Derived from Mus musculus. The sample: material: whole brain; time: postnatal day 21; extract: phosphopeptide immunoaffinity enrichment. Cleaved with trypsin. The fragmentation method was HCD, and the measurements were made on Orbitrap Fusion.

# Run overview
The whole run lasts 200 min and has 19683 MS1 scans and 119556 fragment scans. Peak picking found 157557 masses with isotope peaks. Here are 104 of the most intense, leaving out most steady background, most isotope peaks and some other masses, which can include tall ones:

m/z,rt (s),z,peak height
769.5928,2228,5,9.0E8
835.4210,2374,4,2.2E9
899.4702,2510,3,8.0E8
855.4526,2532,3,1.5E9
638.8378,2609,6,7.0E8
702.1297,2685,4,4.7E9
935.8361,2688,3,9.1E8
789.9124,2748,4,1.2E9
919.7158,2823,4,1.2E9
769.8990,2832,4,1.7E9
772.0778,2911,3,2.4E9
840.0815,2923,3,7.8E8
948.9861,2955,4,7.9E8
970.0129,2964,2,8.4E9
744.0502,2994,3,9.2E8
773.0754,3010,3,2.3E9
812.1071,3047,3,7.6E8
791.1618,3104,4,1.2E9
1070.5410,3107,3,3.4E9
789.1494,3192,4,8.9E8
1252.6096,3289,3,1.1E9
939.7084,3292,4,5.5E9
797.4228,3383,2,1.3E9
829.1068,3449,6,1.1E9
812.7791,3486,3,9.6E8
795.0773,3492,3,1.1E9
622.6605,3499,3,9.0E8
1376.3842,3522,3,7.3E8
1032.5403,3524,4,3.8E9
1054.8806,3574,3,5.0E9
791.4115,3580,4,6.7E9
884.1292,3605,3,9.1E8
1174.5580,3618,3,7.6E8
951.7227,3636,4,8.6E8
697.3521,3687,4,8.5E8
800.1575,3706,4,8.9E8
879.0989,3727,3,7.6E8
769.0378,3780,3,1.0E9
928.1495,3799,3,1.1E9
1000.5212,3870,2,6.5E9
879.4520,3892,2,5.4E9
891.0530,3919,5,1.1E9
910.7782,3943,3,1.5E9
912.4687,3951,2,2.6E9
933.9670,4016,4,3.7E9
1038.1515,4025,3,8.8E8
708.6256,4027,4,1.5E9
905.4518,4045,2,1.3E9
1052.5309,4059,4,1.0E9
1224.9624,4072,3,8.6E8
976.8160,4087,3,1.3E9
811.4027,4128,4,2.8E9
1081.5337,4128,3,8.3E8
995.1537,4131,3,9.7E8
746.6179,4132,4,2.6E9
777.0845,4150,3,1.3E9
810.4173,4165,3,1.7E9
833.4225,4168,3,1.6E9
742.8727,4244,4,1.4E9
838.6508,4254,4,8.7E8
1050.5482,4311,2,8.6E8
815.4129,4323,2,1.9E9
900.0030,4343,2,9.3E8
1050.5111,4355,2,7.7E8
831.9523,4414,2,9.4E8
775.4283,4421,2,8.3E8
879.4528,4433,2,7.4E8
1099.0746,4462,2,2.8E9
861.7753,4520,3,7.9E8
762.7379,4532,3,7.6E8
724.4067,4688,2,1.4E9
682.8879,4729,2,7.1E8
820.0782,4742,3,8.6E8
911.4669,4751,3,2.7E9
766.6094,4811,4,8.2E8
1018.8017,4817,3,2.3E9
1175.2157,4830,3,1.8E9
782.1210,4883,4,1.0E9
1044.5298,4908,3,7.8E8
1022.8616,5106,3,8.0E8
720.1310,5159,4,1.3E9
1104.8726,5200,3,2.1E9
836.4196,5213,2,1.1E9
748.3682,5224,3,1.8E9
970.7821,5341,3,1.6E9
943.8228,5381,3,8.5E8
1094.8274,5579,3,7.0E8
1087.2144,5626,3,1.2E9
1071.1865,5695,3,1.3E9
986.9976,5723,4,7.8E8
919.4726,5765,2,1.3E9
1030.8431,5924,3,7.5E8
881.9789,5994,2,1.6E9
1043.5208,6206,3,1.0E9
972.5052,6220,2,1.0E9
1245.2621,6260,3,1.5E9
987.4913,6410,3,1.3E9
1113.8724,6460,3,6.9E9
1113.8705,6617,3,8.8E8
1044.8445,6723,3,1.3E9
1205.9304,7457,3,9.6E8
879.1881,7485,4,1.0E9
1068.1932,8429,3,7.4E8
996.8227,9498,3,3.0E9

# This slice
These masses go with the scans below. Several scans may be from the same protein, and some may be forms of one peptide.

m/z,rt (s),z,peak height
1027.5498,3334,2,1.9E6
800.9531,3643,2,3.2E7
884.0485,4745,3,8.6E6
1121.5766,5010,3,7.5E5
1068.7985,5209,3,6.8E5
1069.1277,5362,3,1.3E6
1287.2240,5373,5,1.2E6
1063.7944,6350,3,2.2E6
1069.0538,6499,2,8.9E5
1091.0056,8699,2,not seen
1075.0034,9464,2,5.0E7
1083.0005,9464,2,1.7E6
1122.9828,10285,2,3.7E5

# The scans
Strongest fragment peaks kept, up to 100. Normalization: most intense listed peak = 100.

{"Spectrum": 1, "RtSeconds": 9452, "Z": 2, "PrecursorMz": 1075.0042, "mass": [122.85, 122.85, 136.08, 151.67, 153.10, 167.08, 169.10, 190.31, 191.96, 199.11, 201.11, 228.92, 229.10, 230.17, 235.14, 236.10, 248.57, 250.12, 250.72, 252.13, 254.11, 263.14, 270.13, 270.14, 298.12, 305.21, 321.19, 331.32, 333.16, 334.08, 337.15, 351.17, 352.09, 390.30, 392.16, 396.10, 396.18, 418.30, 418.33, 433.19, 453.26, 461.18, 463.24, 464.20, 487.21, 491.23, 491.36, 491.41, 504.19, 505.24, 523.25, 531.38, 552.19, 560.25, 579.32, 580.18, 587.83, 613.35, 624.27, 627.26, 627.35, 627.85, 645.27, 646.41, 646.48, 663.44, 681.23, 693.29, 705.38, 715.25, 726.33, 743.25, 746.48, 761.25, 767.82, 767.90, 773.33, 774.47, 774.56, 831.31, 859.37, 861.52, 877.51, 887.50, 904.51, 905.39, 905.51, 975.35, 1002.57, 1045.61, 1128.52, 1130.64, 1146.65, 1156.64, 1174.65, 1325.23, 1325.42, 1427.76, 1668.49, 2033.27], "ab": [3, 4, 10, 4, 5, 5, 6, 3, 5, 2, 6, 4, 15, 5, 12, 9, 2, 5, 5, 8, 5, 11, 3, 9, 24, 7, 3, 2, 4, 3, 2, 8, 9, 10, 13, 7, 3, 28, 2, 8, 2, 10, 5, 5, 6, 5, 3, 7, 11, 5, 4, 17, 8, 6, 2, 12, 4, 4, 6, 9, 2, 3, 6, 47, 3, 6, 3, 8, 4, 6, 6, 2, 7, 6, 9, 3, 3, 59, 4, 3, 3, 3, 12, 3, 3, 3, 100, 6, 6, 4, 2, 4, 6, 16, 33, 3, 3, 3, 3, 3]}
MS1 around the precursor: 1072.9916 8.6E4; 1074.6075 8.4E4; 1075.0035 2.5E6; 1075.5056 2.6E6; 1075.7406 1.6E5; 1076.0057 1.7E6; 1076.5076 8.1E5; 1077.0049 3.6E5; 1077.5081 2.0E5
Peak labels: {"y3 +YVD": 396.18, "y5 +PM": 624.27, "y8 +PSS[Phospho]": 975.35, "b1 +[TMTpro]-I": 418.30, "b2 +L": 531.38, "b3 +D": 646.41, "b4 +Q": 774.47, "b5 +M": 905.51, "b6 +P": 1002.57, "b8 +AT": 1174.65, "y6-H3PO4": 693.29, "b5-H2O": 887.50, "b8-H2O": 1156.64, "b11-H3PO4": 1427.76, "a1": 390.30, "a4": 746.48, "a5": 877.51, "a8": 1146.65, "internal-PA": 169.10, "internal-TP": 199.11, "internal-MP-CO": 201.11, "internal-MP": 229.10, "internal-YV-CO": 235.14, "internal-PAT-H2O": 252.13, "internal-YV": 263.14, "internal-PAT": 270.14, "internal-PSS[Phospho]-H2O": 334.08, "internal-PSS[Phospho]": 352.09, "internal-PMY": 392.16, "internal-S[Phospho]PM": 396.10, "internal-PMYV": 491.23, "internal-PSS[Phospho]PM": 580.18, "internal-PSS[Phospho]PMY": 743.25, "imm. Y": 136.08, "cleaved tag": 305.21}
Leading candidate: [TMTpro]-ILDQMPATPSS[Phospho]PMYVD
Assignment confidence: highly likely, 95%

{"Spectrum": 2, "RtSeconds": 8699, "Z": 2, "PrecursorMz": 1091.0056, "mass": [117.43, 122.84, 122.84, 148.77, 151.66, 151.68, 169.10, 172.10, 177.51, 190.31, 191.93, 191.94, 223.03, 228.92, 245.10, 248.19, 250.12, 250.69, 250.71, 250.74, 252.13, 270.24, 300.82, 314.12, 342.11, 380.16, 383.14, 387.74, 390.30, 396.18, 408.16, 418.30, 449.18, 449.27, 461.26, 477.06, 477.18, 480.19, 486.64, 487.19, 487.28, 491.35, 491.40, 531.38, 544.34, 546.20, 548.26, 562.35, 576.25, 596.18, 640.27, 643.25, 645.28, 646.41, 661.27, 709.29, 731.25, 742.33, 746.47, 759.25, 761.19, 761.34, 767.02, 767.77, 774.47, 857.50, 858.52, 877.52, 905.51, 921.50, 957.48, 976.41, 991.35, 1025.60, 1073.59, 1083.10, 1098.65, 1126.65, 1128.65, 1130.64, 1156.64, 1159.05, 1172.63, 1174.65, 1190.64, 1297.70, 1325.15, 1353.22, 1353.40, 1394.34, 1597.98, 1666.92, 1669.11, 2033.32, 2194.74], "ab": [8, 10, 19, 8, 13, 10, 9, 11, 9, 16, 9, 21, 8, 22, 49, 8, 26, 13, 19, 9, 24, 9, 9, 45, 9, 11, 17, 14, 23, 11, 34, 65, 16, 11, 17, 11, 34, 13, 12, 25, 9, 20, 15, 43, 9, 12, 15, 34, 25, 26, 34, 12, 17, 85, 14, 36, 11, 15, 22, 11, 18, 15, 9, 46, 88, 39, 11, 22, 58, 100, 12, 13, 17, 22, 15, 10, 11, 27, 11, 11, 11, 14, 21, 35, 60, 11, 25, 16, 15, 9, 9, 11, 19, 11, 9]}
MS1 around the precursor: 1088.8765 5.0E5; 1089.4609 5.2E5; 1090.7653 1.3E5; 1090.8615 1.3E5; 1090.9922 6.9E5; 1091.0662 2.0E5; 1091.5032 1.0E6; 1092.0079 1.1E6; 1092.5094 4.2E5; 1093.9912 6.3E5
Compared with scan 1, this peptide measures about 32.00 Da heavier. Shared peaks include that scan's b1, b2, b3, b4 and y3.
Peak labels: {"y3 +YVD": 396.18, "y5 +PM[Oxidation]": 640.27, "y8 +PSS[Phospho]": 991.35, "b1 +[TMTpro]-I": 418.30, "b2 +L": 531.38, "b3 +D": 646.41, "b4 +Q": 774.47, "b5 +M[Oxidation]": 921.50, "b8 +PAT": 1190.64, "y6-H3PO4": 709.29, "b5-CH4SO": 857.50, "b7-CH4SO": 1025.60, "b8-CH4SO": 1126.65, "b8-H2O": 1172.63, "a1": 390.30, "a4": 746.47, "internal-PM[Oxidation]Y": 408.16, "internal-PSS[Phospho]PM[Oxidation]": 596.18, "internal-PSS[Phospho]PM[Oxidation]Y": 759.25}
Leading candidate: [TMTpro]-ILDQM[Oxidation]PATPSS[Phospho]PM[Oxidation]YVD
Assignment confidence: highly likely, 90%

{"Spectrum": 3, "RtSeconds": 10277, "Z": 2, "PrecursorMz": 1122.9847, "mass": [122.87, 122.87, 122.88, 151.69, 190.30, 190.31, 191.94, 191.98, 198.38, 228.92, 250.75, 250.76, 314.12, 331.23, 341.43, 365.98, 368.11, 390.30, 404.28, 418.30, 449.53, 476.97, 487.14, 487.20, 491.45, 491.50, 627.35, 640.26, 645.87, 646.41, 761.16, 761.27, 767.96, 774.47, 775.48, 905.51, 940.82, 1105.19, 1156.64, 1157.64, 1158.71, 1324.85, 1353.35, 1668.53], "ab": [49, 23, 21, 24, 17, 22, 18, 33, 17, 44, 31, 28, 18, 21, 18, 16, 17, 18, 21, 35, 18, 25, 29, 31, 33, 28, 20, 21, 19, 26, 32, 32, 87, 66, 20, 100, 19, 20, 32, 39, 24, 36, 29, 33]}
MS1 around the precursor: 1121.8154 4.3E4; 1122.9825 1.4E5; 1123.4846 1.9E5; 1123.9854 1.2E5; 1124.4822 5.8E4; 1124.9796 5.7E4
Relative to scan 2, the neutral mass is about 63.96 Da heavier. Shared peaks include scan 2's b1, b3, b4 and y5.
Peak labels: {"y5": 640.26, "b1 +[TMTpro]-I": 418.30, "b3 +LD": 646.41, "b4 +Q": 774.47, "b5 +M": 905.51, "b8-H3PO4": 1156.64, "a1": 390.30, "b8-H3PO4 isotope": 1157.64}
Leading candidate: [TMTpro]-ILDQMPAT[Phospho]PSS[Phospho]PM[Oxidation]YVD
Assignment confidence: highly likely, 85%
Runners-up: [TMTpro]-ILDQMPAT[Phospho]PS[Phospho]SPM[Oxidation]YVD - less likely, 5%
The doubt is over which residue is modified.

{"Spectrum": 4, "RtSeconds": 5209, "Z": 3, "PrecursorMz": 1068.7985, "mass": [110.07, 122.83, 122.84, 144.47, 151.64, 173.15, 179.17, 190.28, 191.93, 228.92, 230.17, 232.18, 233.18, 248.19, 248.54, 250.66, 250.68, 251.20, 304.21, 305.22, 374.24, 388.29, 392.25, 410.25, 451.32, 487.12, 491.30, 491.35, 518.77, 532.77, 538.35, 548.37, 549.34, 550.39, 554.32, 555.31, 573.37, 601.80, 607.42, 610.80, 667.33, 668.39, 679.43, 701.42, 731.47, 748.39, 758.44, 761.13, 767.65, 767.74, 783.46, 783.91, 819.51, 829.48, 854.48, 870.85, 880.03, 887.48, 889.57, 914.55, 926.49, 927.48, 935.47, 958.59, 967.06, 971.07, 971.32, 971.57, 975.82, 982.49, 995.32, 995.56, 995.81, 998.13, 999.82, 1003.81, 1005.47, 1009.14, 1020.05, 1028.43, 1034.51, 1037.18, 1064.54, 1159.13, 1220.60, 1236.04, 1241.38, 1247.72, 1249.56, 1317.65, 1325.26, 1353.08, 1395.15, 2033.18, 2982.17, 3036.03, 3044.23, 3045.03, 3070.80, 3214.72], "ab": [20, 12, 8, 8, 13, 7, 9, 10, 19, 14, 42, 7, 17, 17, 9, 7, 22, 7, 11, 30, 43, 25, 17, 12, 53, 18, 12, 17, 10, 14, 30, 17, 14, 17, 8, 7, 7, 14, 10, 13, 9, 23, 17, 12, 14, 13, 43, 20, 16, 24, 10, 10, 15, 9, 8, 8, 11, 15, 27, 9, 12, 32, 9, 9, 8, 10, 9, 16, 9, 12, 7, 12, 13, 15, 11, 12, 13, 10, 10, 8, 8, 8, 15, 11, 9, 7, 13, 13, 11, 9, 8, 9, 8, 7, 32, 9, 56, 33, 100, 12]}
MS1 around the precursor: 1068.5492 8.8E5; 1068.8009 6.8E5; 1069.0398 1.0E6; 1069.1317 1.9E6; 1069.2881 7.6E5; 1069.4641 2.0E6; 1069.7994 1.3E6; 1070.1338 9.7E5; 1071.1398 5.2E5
Peak labels: {"y1 +K[TMTpro]": 451.32, "y2 +S": 538.35, "y3 +Y": 701.42, "y4 +G": 758.44, "y5 +E": 887.48, "y6 +M[Oxidation]": 1034.51, "b1 +[TMTpro]-S": 392.25, "b2 +Y": 555.31, "b3 +I": 668.39, "b6 +GSN": 926.49, "b9-NH3": 1220.60, "b9-NH3 2+": 610.80, "imm. H": 110.07, "cleaved tag": 305.22}
Leading candidate: [TMTpro]-SYIGSNHSSLGSMS[Phospho]PS[Phospho]NM[Oxidation]EGYSK[TMTpro]
Assignment confidence: less likely, 25%
Runners-up: [TMTpro]-SYIGSNHSSLGS[Phospho]MS[Phospho]PSNM[Oxidation]EGYSK[TMTpro] - less likely, 20%; [TMTpro]-SYIGSNHS[Phospho]SLGSMS[Phospho]PSNM[Oxidation]EGYSK[TMTpro] - less likely, 15%; [TMTpro]-SYIGSNHSS[Phospho]LGSMS[Phospho]PSNM[Oxidation]EGYSK[TMTpro] - less likely, 5%; other - less likely, 35%
The doubt is over which residue is modified.

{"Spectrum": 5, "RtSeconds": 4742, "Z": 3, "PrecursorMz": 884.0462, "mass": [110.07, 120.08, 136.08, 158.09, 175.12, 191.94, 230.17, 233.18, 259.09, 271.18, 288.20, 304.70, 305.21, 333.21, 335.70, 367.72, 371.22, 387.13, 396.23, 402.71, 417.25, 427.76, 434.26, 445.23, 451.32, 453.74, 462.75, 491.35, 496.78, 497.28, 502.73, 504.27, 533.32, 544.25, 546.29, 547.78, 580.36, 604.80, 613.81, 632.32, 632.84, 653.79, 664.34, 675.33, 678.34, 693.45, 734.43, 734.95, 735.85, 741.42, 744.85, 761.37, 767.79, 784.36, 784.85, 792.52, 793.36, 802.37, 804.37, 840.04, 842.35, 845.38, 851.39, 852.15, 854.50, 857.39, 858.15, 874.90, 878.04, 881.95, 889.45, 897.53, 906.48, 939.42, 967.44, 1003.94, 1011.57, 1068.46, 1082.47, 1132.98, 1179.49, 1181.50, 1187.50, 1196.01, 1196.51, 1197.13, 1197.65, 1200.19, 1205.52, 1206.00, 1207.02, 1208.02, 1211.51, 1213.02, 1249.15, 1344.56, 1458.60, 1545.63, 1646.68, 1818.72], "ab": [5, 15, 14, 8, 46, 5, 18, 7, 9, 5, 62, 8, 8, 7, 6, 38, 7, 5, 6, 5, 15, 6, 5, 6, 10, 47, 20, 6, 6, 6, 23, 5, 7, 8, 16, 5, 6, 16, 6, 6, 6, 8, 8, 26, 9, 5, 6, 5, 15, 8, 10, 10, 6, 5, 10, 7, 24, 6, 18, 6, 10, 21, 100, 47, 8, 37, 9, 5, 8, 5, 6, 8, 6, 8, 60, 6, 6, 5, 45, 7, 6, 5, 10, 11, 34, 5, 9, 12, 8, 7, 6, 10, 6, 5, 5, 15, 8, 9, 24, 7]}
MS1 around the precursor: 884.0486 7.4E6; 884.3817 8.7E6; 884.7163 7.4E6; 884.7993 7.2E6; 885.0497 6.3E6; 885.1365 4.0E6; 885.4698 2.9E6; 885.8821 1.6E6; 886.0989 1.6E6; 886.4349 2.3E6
Peak labels: {"y1 +R": 175.12, "y2 +I": 288.20, "y3 +E": 417.25, "y4 +E": 546.29, "y5 +E": 675.33, "y6 +E": 804.37, "y7 +Y": 967.44, "y8 +D": 1082.47, "y10 +FD": 1344.56, "y11 +N": 1458.60, "y12 +S": 1545.63, "y13 +T": 1646.68, "y15 +GD": 1818.72, "b2 2+ +[TMTpro]-FR": 304.70, "b3 2+ +G": 333.21, "b6 2+ +S[Phospho]GD": 502.73, "b9 2+ +TSN": 653.79, "b12 2+ +FDD": 842.35, "y1-NH3": 158.09, "y2-NH3": 271.18, "b4-H3PO4": 734.43, "b4-H3PO4 2+": 367.72, "b5-H3PO4 2+": 396.23, "b6-H3PO4": 906.48, "b6-H3PO4 2+": 453.74, "b7-H3PO4 2+": 504.27, "b7-H2O 2+": 544.25, "b8-H3PO4 2+": 547.78, "b9-H3PO4 2+": 604.80, "b10-H3PO4 2+": 678.34, "b11-H3PO4 2+": 735.85, "b12-H3PO4 2+": 793.36, "b13-H3PO4 2+": 874.90, "b14-H3PO4 2+": 939.42, "b15-H3PO4 2+": 1003.94, "b16-H3PO4 2+": 1068.46, "b17-H3PO4 2+": 1132.98, "precursor-H3PO4 3+": 851.39, "precursor-H2O 3+": 878.04, "internal-EE": 259.09, "imm. F": 120.08, "imm. Y": 136.08, "cleaved tag": 305.21}
Leading candidate: [TMTpro]-FRGS[Phospho]GDTSNFDDYEEEEIR
Assignment confidence: almost certain, 99%

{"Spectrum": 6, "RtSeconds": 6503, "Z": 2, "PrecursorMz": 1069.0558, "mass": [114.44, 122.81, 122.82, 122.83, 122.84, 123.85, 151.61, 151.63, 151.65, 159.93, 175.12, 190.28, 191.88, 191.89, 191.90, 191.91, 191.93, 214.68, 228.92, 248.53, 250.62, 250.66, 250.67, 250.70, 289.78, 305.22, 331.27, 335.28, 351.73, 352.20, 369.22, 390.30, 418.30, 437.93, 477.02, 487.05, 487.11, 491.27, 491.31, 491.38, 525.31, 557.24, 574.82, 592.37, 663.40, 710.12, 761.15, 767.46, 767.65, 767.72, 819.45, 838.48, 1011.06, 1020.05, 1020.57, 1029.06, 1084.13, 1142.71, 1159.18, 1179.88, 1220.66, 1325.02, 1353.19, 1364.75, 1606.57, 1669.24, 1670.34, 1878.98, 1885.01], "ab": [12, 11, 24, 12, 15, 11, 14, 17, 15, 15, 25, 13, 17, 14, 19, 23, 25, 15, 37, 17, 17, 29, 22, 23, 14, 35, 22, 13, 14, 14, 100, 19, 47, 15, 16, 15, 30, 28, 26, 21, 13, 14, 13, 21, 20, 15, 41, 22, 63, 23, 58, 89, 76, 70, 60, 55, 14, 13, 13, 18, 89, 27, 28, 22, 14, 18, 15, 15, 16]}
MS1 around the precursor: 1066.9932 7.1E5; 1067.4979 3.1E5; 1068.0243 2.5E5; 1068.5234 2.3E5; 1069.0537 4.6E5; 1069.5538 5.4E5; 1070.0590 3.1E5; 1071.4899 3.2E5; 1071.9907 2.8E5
Peak labels: {"y1 +R": 175.12, "y3 +PP": 369.22, "y8": 838.48, "y12": 1220.66, "b1 +[TMTpro]-L": 418.30, "b3 +SS": 592.37, "b4 +A": 663.40, "y3-NH3": 352.20, "b6-H3PO4": 819.45, "a1": 390.30, "precursor-H3PO4 2+": 1020.05, "cleaved tag": 305.22}
Leading candidate: [TMTpro]-LSSASS[Phospho]PGLDAGLVEPPR
Assignment confidence: about even, 60%
Runners-up: [TMTpro]-LSSAS[Phospho]SPGLDAGLVEPPR - less likely, 25%
The doubt is over which residue is modified.

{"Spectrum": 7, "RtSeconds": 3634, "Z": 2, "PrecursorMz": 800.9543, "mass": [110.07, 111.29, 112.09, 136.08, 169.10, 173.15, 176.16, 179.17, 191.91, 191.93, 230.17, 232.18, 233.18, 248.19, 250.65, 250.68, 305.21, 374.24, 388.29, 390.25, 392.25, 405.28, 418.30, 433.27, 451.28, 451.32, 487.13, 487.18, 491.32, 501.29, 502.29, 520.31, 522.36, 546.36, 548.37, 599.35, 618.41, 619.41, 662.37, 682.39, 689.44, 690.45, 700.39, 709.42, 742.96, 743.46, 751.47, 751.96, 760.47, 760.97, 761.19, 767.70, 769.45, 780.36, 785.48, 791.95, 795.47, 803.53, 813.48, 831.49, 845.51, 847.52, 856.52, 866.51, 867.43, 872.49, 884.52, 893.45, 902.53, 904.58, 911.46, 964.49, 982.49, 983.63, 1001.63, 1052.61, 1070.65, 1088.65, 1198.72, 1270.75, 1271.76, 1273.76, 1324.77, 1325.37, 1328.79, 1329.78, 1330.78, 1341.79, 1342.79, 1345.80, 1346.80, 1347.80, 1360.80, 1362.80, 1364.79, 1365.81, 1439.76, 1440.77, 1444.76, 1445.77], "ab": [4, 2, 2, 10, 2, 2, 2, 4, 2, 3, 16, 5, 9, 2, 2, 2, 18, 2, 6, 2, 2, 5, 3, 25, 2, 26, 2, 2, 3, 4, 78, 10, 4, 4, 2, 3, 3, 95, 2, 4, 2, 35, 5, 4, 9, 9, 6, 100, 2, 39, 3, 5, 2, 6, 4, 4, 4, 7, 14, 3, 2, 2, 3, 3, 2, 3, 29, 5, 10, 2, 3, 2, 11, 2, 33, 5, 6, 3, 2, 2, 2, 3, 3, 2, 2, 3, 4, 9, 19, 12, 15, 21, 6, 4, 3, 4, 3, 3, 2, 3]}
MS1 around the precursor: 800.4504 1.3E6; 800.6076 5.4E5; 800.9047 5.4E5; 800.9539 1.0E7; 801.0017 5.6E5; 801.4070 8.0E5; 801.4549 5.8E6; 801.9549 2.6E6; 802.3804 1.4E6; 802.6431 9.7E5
Peak labels: {"y1 +K[TMTpro]": 451.32, "y2 +A": 522.36, "y3 +P": 619.41, "y4 +A": 690.45, "y5 +L": 803.53, "y6 +T": 904.58, "y7 +P": 1001.63, "b1 +[TMTpro]-Q": 433.27, "b5": 911.46, "b6 +A": 982.49, "y7-H2O": 983.63, "y8-H3PO4": 1070.65, "b2-H3PO4": 502.29, "b3-H3PO4": 599.35, "b4-H3PO4": 700.39, "b4-H2O": 780.36, "b5-H3PO4": 813.48, "b5-H2O": 893.45, "b6-H3PO4": 884.52, "b6-H2O": 964.49, "b8-H3PO4": 1052.61, "a1": 405.28, "precursor-H3PO4 2+": 751.96, "precursor-H2O 2+": 791.95, "internal-AP": 169.10, "cleaved tag": 305.21}
Leading candidate: [TMTpro]-QS[Phospho]PTLAPAK[TMTpro]
Assignment confidence: almost certain, 99%

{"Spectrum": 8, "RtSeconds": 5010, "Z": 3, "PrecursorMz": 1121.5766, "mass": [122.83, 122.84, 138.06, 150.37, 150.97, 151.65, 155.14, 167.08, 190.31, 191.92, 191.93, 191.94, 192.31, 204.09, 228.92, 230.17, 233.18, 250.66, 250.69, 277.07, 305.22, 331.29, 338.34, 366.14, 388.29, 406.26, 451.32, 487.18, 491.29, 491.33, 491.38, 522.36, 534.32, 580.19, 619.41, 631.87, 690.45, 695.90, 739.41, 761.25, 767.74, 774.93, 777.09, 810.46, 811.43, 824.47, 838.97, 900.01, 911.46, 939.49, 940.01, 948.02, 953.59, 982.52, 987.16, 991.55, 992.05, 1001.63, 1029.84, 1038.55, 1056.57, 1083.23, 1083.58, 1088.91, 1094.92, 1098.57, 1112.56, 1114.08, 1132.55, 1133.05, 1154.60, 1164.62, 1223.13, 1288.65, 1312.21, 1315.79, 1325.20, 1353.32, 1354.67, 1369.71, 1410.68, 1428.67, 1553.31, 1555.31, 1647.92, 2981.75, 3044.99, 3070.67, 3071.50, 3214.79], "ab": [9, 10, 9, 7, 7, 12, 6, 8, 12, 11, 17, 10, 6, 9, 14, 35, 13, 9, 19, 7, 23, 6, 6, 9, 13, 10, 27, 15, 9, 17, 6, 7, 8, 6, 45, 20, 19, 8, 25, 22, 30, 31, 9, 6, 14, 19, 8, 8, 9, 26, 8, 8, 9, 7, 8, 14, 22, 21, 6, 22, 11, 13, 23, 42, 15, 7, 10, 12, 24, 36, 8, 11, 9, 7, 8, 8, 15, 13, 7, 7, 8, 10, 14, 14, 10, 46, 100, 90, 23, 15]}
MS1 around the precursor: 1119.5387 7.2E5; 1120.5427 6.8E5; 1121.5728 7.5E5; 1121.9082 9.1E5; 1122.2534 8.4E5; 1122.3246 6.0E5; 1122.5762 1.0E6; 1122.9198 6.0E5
Relative to scan 7, the neutral mass is about 1761.81 Da heavier. Shared peaks include that scan's y1, y2, y3, y4 and y7.
Peak labels: {"y1 +K[TMTpro]": 451.32, "y2 +A": 522.36, "y3 +P": 619.41, "y4 +A": 690.45, "y7 +PTL": 1001.63, "b1 +[TMTpro]-T": 406.26, "b2 +Q": 534.32, "b4 +YN": 811.43, "b5 +Q": 939.49, "b6 +V": 1038.55, "y14-H3PO4 2+": 900.01, "y18-H3PO4 2+": 1114.08, "b17-H3PO4 2+": 1132.55, "precursor-H3PO4 3+": 1088.91, "cleaved tag": 305.22, "b17-H3PO4 2+ isotope": 1133.05}
Leading candidate: [TMTpro]-TQYNQVPSEDFERAPQS[Phospho]PTLAPAK[TMTpro]
Assignment confidence: highly likely, 90%

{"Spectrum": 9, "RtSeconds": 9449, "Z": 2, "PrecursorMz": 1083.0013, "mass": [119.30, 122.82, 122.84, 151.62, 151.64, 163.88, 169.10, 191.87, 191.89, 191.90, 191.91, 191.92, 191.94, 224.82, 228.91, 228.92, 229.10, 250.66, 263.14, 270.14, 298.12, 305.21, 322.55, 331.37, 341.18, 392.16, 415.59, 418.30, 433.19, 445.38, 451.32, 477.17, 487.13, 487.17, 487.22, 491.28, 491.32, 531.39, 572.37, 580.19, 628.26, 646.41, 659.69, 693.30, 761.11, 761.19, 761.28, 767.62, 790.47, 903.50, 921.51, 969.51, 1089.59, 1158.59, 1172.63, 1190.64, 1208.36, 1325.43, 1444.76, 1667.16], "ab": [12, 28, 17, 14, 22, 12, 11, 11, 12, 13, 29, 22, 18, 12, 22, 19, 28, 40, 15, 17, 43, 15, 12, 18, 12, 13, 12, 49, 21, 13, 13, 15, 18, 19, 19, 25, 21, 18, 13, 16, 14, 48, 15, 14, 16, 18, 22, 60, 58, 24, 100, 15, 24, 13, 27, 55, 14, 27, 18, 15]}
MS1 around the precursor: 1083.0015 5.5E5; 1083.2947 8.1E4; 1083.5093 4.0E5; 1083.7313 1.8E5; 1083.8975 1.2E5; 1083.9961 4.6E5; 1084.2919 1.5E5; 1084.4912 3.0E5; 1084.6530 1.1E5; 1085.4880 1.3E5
Against scan 2, this peptide measures about 16.01 Da lighter. Recurring here: scan 2's b1, b2, b3, b5 and b8.
Peak labels: {"b1 +[TMTpro]-I": 418.30, "b2 +L": 531.39, "b3 +D": 646.41, "b5 +QM[Oxidation]": 921.51, "b7 +PA": 1089.59, "b8 +T": 1190.64, "y6-H3PO4": 693.30, "b5-H2O": 903.50, "b8-H2O": 1172.63, "internal-PAT": 270.14, "internal-PMY": 392.16, "cleaved tag": 305.21}
Leading candidate: [TMTpro]-ILDQM[Oxidation]PATPSS[Phospho]PMYVD
Assignment confidence: highly likely, 85%
Runners-up: other - less likely, 15%

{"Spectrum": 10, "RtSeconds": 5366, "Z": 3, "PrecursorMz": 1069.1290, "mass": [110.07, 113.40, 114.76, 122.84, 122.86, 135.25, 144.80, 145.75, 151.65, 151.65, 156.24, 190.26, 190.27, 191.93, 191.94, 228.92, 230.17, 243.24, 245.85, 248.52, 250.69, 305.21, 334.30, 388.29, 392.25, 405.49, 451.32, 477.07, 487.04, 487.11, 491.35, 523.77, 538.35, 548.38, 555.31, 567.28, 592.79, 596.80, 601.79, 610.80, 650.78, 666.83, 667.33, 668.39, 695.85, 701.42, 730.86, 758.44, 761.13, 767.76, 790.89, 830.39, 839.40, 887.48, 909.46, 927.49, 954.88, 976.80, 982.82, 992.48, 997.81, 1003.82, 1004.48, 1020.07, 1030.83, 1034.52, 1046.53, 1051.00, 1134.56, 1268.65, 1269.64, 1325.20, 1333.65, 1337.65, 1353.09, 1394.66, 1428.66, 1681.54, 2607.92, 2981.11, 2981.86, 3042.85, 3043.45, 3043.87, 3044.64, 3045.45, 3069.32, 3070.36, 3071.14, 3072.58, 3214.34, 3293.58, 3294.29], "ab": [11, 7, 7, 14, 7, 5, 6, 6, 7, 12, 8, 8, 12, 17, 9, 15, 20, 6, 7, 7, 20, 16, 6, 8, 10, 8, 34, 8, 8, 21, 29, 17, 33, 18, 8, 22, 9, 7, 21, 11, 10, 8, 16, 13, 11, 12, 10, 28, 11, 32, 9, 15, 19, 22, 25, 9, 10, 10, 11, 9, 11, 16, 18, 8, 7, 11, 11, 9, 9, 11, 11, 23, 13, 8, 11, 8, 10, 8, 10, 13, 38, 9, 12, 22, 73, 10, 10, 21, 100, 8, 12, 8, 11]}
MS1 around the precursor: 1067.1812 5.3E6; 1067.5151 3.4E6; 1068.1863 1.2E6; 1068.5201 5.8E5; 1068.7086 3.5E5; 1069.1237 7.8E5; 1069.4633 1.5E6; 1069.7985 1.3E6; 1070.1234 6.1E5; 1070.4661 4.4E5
Peak labels: {"y1 +K[TMTpro]": 451.32, "y2 +S": 538.35, "y3 +Y": 701.42, "y4 +G": 758.44, "y5 +E": 887.48, "y6 +M[Oxidation]": 1034.52, "y9 2+ +PSN": 666.83, "b1 +[TMTpro]-S": 392.25, "b2 +Y": 555.31, "b3 +I": 668.39, "y9-CH4SO": 1268.65, "b6-H3PO4": 909.46, "b7-H3PO4": 1046.53, "b7-H3PO4 2+": 523.77, "b9-H3PO4 2+": 650.78, "imm. H": 110.07, "cleaved tag": 305.21}
Leading candidate: [TMTpro]-SYIGS[Phospho]N[Deamidated]HS[Phospho]SLGSMSPSNM[Oxidation]EGYSK[TMTpro]
Assignment confidence: highly likely, 90%

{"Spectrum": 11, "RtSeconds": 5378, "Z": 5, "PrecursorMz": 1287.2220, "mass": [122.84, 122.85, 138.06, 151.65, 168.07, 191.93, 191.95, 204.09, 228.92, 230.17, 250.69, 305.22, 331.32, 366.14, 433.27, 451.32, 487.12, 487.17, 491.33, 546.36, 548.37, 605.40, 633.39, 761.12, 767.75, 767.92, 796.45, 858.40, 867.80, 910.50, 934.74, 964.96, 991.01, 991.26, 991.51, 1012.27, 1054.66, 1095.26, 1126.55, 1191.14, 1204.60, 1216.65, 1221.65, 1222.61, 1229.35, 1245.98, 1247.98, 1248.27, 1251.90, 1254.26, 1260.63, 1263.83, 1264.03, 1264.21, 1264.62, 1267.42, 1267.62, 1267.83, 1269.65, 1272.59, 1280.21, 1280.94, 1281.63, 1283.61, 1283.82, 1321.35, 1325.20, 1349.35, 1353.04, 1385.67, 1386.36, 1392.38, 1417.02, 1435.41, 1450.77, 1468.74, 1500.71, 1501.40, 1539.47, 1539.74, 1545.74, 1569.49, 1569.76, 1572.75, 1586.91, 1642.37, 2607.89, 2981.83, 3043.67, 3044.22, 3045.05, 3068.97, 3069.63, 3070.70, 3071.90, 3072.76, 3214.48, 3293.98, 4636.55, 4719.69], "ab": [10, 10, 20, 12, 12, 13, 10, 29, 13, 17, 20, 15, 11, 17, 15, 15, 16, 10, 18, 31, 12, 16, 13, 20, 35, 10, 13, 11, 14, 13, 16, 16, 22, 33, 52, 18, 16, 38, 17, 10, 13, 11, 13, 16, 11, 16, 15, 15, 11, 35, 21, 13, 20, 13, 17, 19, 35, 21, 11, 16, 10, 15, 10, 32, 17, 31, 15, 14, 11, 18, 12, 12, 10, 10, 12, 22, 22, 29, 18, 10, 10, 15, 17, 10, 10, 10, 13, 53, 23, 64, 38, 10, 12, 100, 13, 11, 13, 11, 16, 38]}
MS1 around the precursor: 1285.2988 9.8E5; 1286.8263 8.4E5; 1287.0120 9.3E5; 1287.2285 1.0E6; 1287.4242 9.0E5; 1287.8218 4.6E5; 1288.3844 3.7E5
Peak labels: nothing assigned
Leading candidate: no reliable match

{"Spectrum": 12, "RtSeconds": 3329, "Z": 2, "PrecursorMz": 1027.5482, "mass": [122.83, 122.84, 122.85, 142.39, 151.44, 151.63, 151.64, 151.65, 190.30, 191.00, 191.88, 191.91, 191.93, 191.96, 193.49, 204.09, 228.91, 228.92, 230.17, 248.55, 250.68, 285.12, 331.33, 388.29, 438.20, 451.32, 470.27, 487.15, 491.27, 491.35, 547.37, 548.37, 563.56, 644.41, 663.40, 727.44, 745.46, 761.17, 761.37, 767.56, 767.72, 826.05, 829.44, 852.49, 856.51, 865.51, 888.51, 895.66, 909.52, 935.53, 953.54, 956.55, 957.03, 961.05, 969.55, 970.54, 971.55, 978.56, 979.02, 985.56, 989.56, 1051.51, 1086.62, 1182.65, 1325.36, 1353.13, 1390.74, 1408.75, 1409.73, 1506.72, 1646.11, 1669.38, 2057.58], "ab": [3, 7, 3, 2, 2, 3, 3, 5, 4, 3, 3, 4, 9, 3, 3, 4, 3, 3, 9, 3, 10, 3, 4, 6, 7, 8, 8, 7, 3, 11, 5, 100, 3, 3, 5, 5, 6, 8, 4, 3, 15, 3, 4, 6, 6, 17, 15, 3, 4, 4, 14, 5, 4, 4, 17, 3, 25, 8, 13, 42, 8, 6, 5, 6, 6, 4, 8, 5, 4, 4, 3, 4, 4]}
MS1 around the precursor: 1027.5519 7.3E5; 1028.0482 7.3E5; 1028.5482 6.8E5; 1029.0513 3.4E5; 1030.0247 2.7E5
Peak labels: {"y1 +K[TMTpro]": 451.32, "y2 +P": 548.37, "y3 +D": 663.40, "y6 +PGA": 888.51, "y7 +P": 985.56, "y8 +T": 1086.62, "y11 2+ +PNK[TMTpro]": 865.51, "b11": 1506.72, "y11-H2O 2+": 856.51, "b4-H3PO4": 438.20, "b6-H3PO4": 971.55, "b6-H2O": 1051.51, "b11-H3PO4": 1408.75, "precursor-H3PO4 2+": 978.56, "internal-PNK[TMTpro]": 644.41, "internal-PNK[TMTpro]T": 745.46}
Leading candidate: [Acetyl]-TT[Phospho]PNK[TMTpro]TPPGADPK[TMTpro]
Assignment confidence: more likely than not, 80%
Runners-up: [Acetyl]-T[Phospho]TPNK[TMTpro]TPPGADPK[TMTpro] - less likely, 20%
The doubt is over which residue is modified.

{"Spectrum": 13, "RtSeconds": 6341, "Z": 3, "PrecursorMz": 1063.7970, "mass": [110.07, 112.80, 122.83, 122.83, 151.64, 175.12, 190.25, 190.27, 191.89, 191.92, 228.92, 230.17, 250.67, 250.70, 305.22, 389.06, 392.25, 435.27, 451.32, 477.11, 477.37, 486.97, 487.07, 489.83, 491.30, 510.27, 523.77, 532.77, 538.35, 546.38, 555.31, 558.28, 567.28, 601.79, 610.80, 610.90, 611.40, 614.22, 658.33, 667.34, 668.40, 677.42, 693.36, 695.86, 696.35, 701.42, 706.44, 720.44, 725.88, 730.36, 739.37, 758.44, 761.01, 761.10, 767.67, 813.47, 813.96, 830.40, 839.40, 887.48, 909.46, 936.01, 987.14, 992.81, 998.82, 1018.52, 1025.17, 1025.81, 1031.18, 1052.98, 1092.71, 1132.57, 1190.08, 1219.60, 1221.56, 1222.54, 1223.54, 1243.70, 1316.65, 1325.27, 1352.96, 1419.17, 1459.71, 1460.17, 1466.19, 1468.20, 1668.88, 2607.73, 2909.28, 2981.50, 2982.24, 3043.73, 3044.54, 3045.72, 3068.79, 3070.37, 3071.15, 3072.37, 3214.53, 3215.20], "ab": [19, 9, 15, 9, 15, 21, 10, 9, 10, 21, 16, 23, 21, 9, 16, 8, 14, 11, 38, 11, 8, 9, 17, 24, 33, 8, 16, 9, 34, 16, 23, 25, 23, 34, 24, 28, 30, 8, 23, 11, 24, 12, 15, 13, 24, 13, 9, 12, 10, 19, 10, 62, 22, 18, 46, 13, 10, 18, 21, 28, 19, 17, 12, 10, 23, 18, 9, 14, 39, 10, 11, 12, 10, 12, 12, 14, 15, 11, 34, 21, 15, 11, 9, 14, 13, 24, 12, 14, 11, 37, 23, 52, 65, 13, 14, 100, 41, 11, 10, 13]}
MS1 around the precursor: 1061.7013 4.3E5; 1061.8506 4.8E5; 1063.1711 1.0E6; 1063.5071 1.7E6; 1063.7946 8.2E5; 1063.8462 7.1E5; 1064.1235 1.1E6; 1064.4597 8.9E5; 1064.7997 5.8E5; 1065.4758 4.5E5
Relative to scan 10, this peptide measures about 16.00 Da lighter. Recurring here: scan 10's b1, b2, b3, y1, y2, y3, y4 and y5. Shifted by that mass: scan 10's y6 to 1018.52.
Peak labels: {"y1 +K[TMTpro]": 451.32, "y2 +S": 538.35, "y3 +Y": 701.42, "y4 +G": 758.44, "y5 +E": 887.48, "y6 +M": 1018.52, "y7 +N": 1132.57, "y8 +S": 1219.60, "y9 +P": 1316.65, "b1 +[TMTpro]-S": 392.25, "b2 +Y": 555.31, "b3 +I": 668.40, "y7-NH3 2+": 558.28, "y8-NH3 2+": 601.79, "b6-H3PO4": 909.46, "b7-H3PO4 2+": 523.77, "imm. H": 110.07, "cleaved tag": 305.22}
Leading candidate: [TMTpro]-SYIGS[Phospho]N[Deamidated]HS[Phospho]SLGSMSPSNMEGYSK[TMTpro]
Assignment confidence: highly likely, 90%

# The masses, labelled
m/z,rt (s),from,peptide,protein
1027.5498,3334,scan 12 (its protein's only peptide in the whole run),[Acetyl]-TT[Phospho]PNK[TMTpro]TPPGADPK[TMTpro] (site uncertain),Anapc10 (rests on one peptide)
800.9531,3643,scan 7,[TMTpro]-QS[Phospho]PTLAPAK[TMTpro],Cxadr
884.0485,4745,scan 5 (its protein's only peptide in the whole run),[TMTpro]-FRGS[Phospho]GDTSNFDDYEEEEIR,Prkacb (rests on one peptide)
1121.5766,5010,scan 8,[TMTpro]-TQYNQVPSEDFERAPQS[Phospho]PTLAPAK[TMTpro],Cxadr
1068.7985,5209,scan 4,[TMTpro]-SYIGSNHSSLGSMS[Phospho]PS[Phospho]NM[Oxidation]EGYSK[TMTpro] (only a guess),"Cxadr, if the peptide is right"
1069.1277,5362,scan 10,[TMTpro]-SYIGS[Phospho]N[Deamidated]HS[Phospho]SLGSMSPSNM[Oxidation]EGYSK[TMTpro],Cxadr
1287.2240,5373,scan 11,unknown,-
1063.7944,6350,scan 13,[TMTpro]-SYIGS[Phospho]N[Deamidated]HS[Phospho]SLGSMSPSNMEGYSK[TMTpro],Cxadr
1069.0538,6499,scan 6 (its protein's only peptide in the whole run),[TMTpro]-LSSASS[Phospho]PGLDAGLVEPPR (site uncertain),Npas3 (rests on one peptide)
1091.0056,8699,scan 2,[TMTpro]-ILDQM[Oxidation]PATPSS[Phospho]PM[Oxidation]YVD,Map2k4
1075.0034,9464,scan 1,[TMTpro]-ILDQMPATPSS[Phospho]PMYVD,Map2k4
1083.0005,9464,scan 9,[TMTpro]-ILDQM[Oxidation]PATPSS[Phospho]PMYVD,Map2k4
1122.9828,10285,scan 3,[TMTpro]-ILDQMPAT[Phospho]PSS[Phospho]PM[Oxidation]YVD (site uncertain),Map2k4

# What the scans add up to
- Scans 7, 8, 10 and 13: 3 peptides of Coxsackievirus and adenovirus receptor homolog (Cxadr, P97792). These scans cover residues 293-339 of its 365 residues. Scan 4 may belong here too.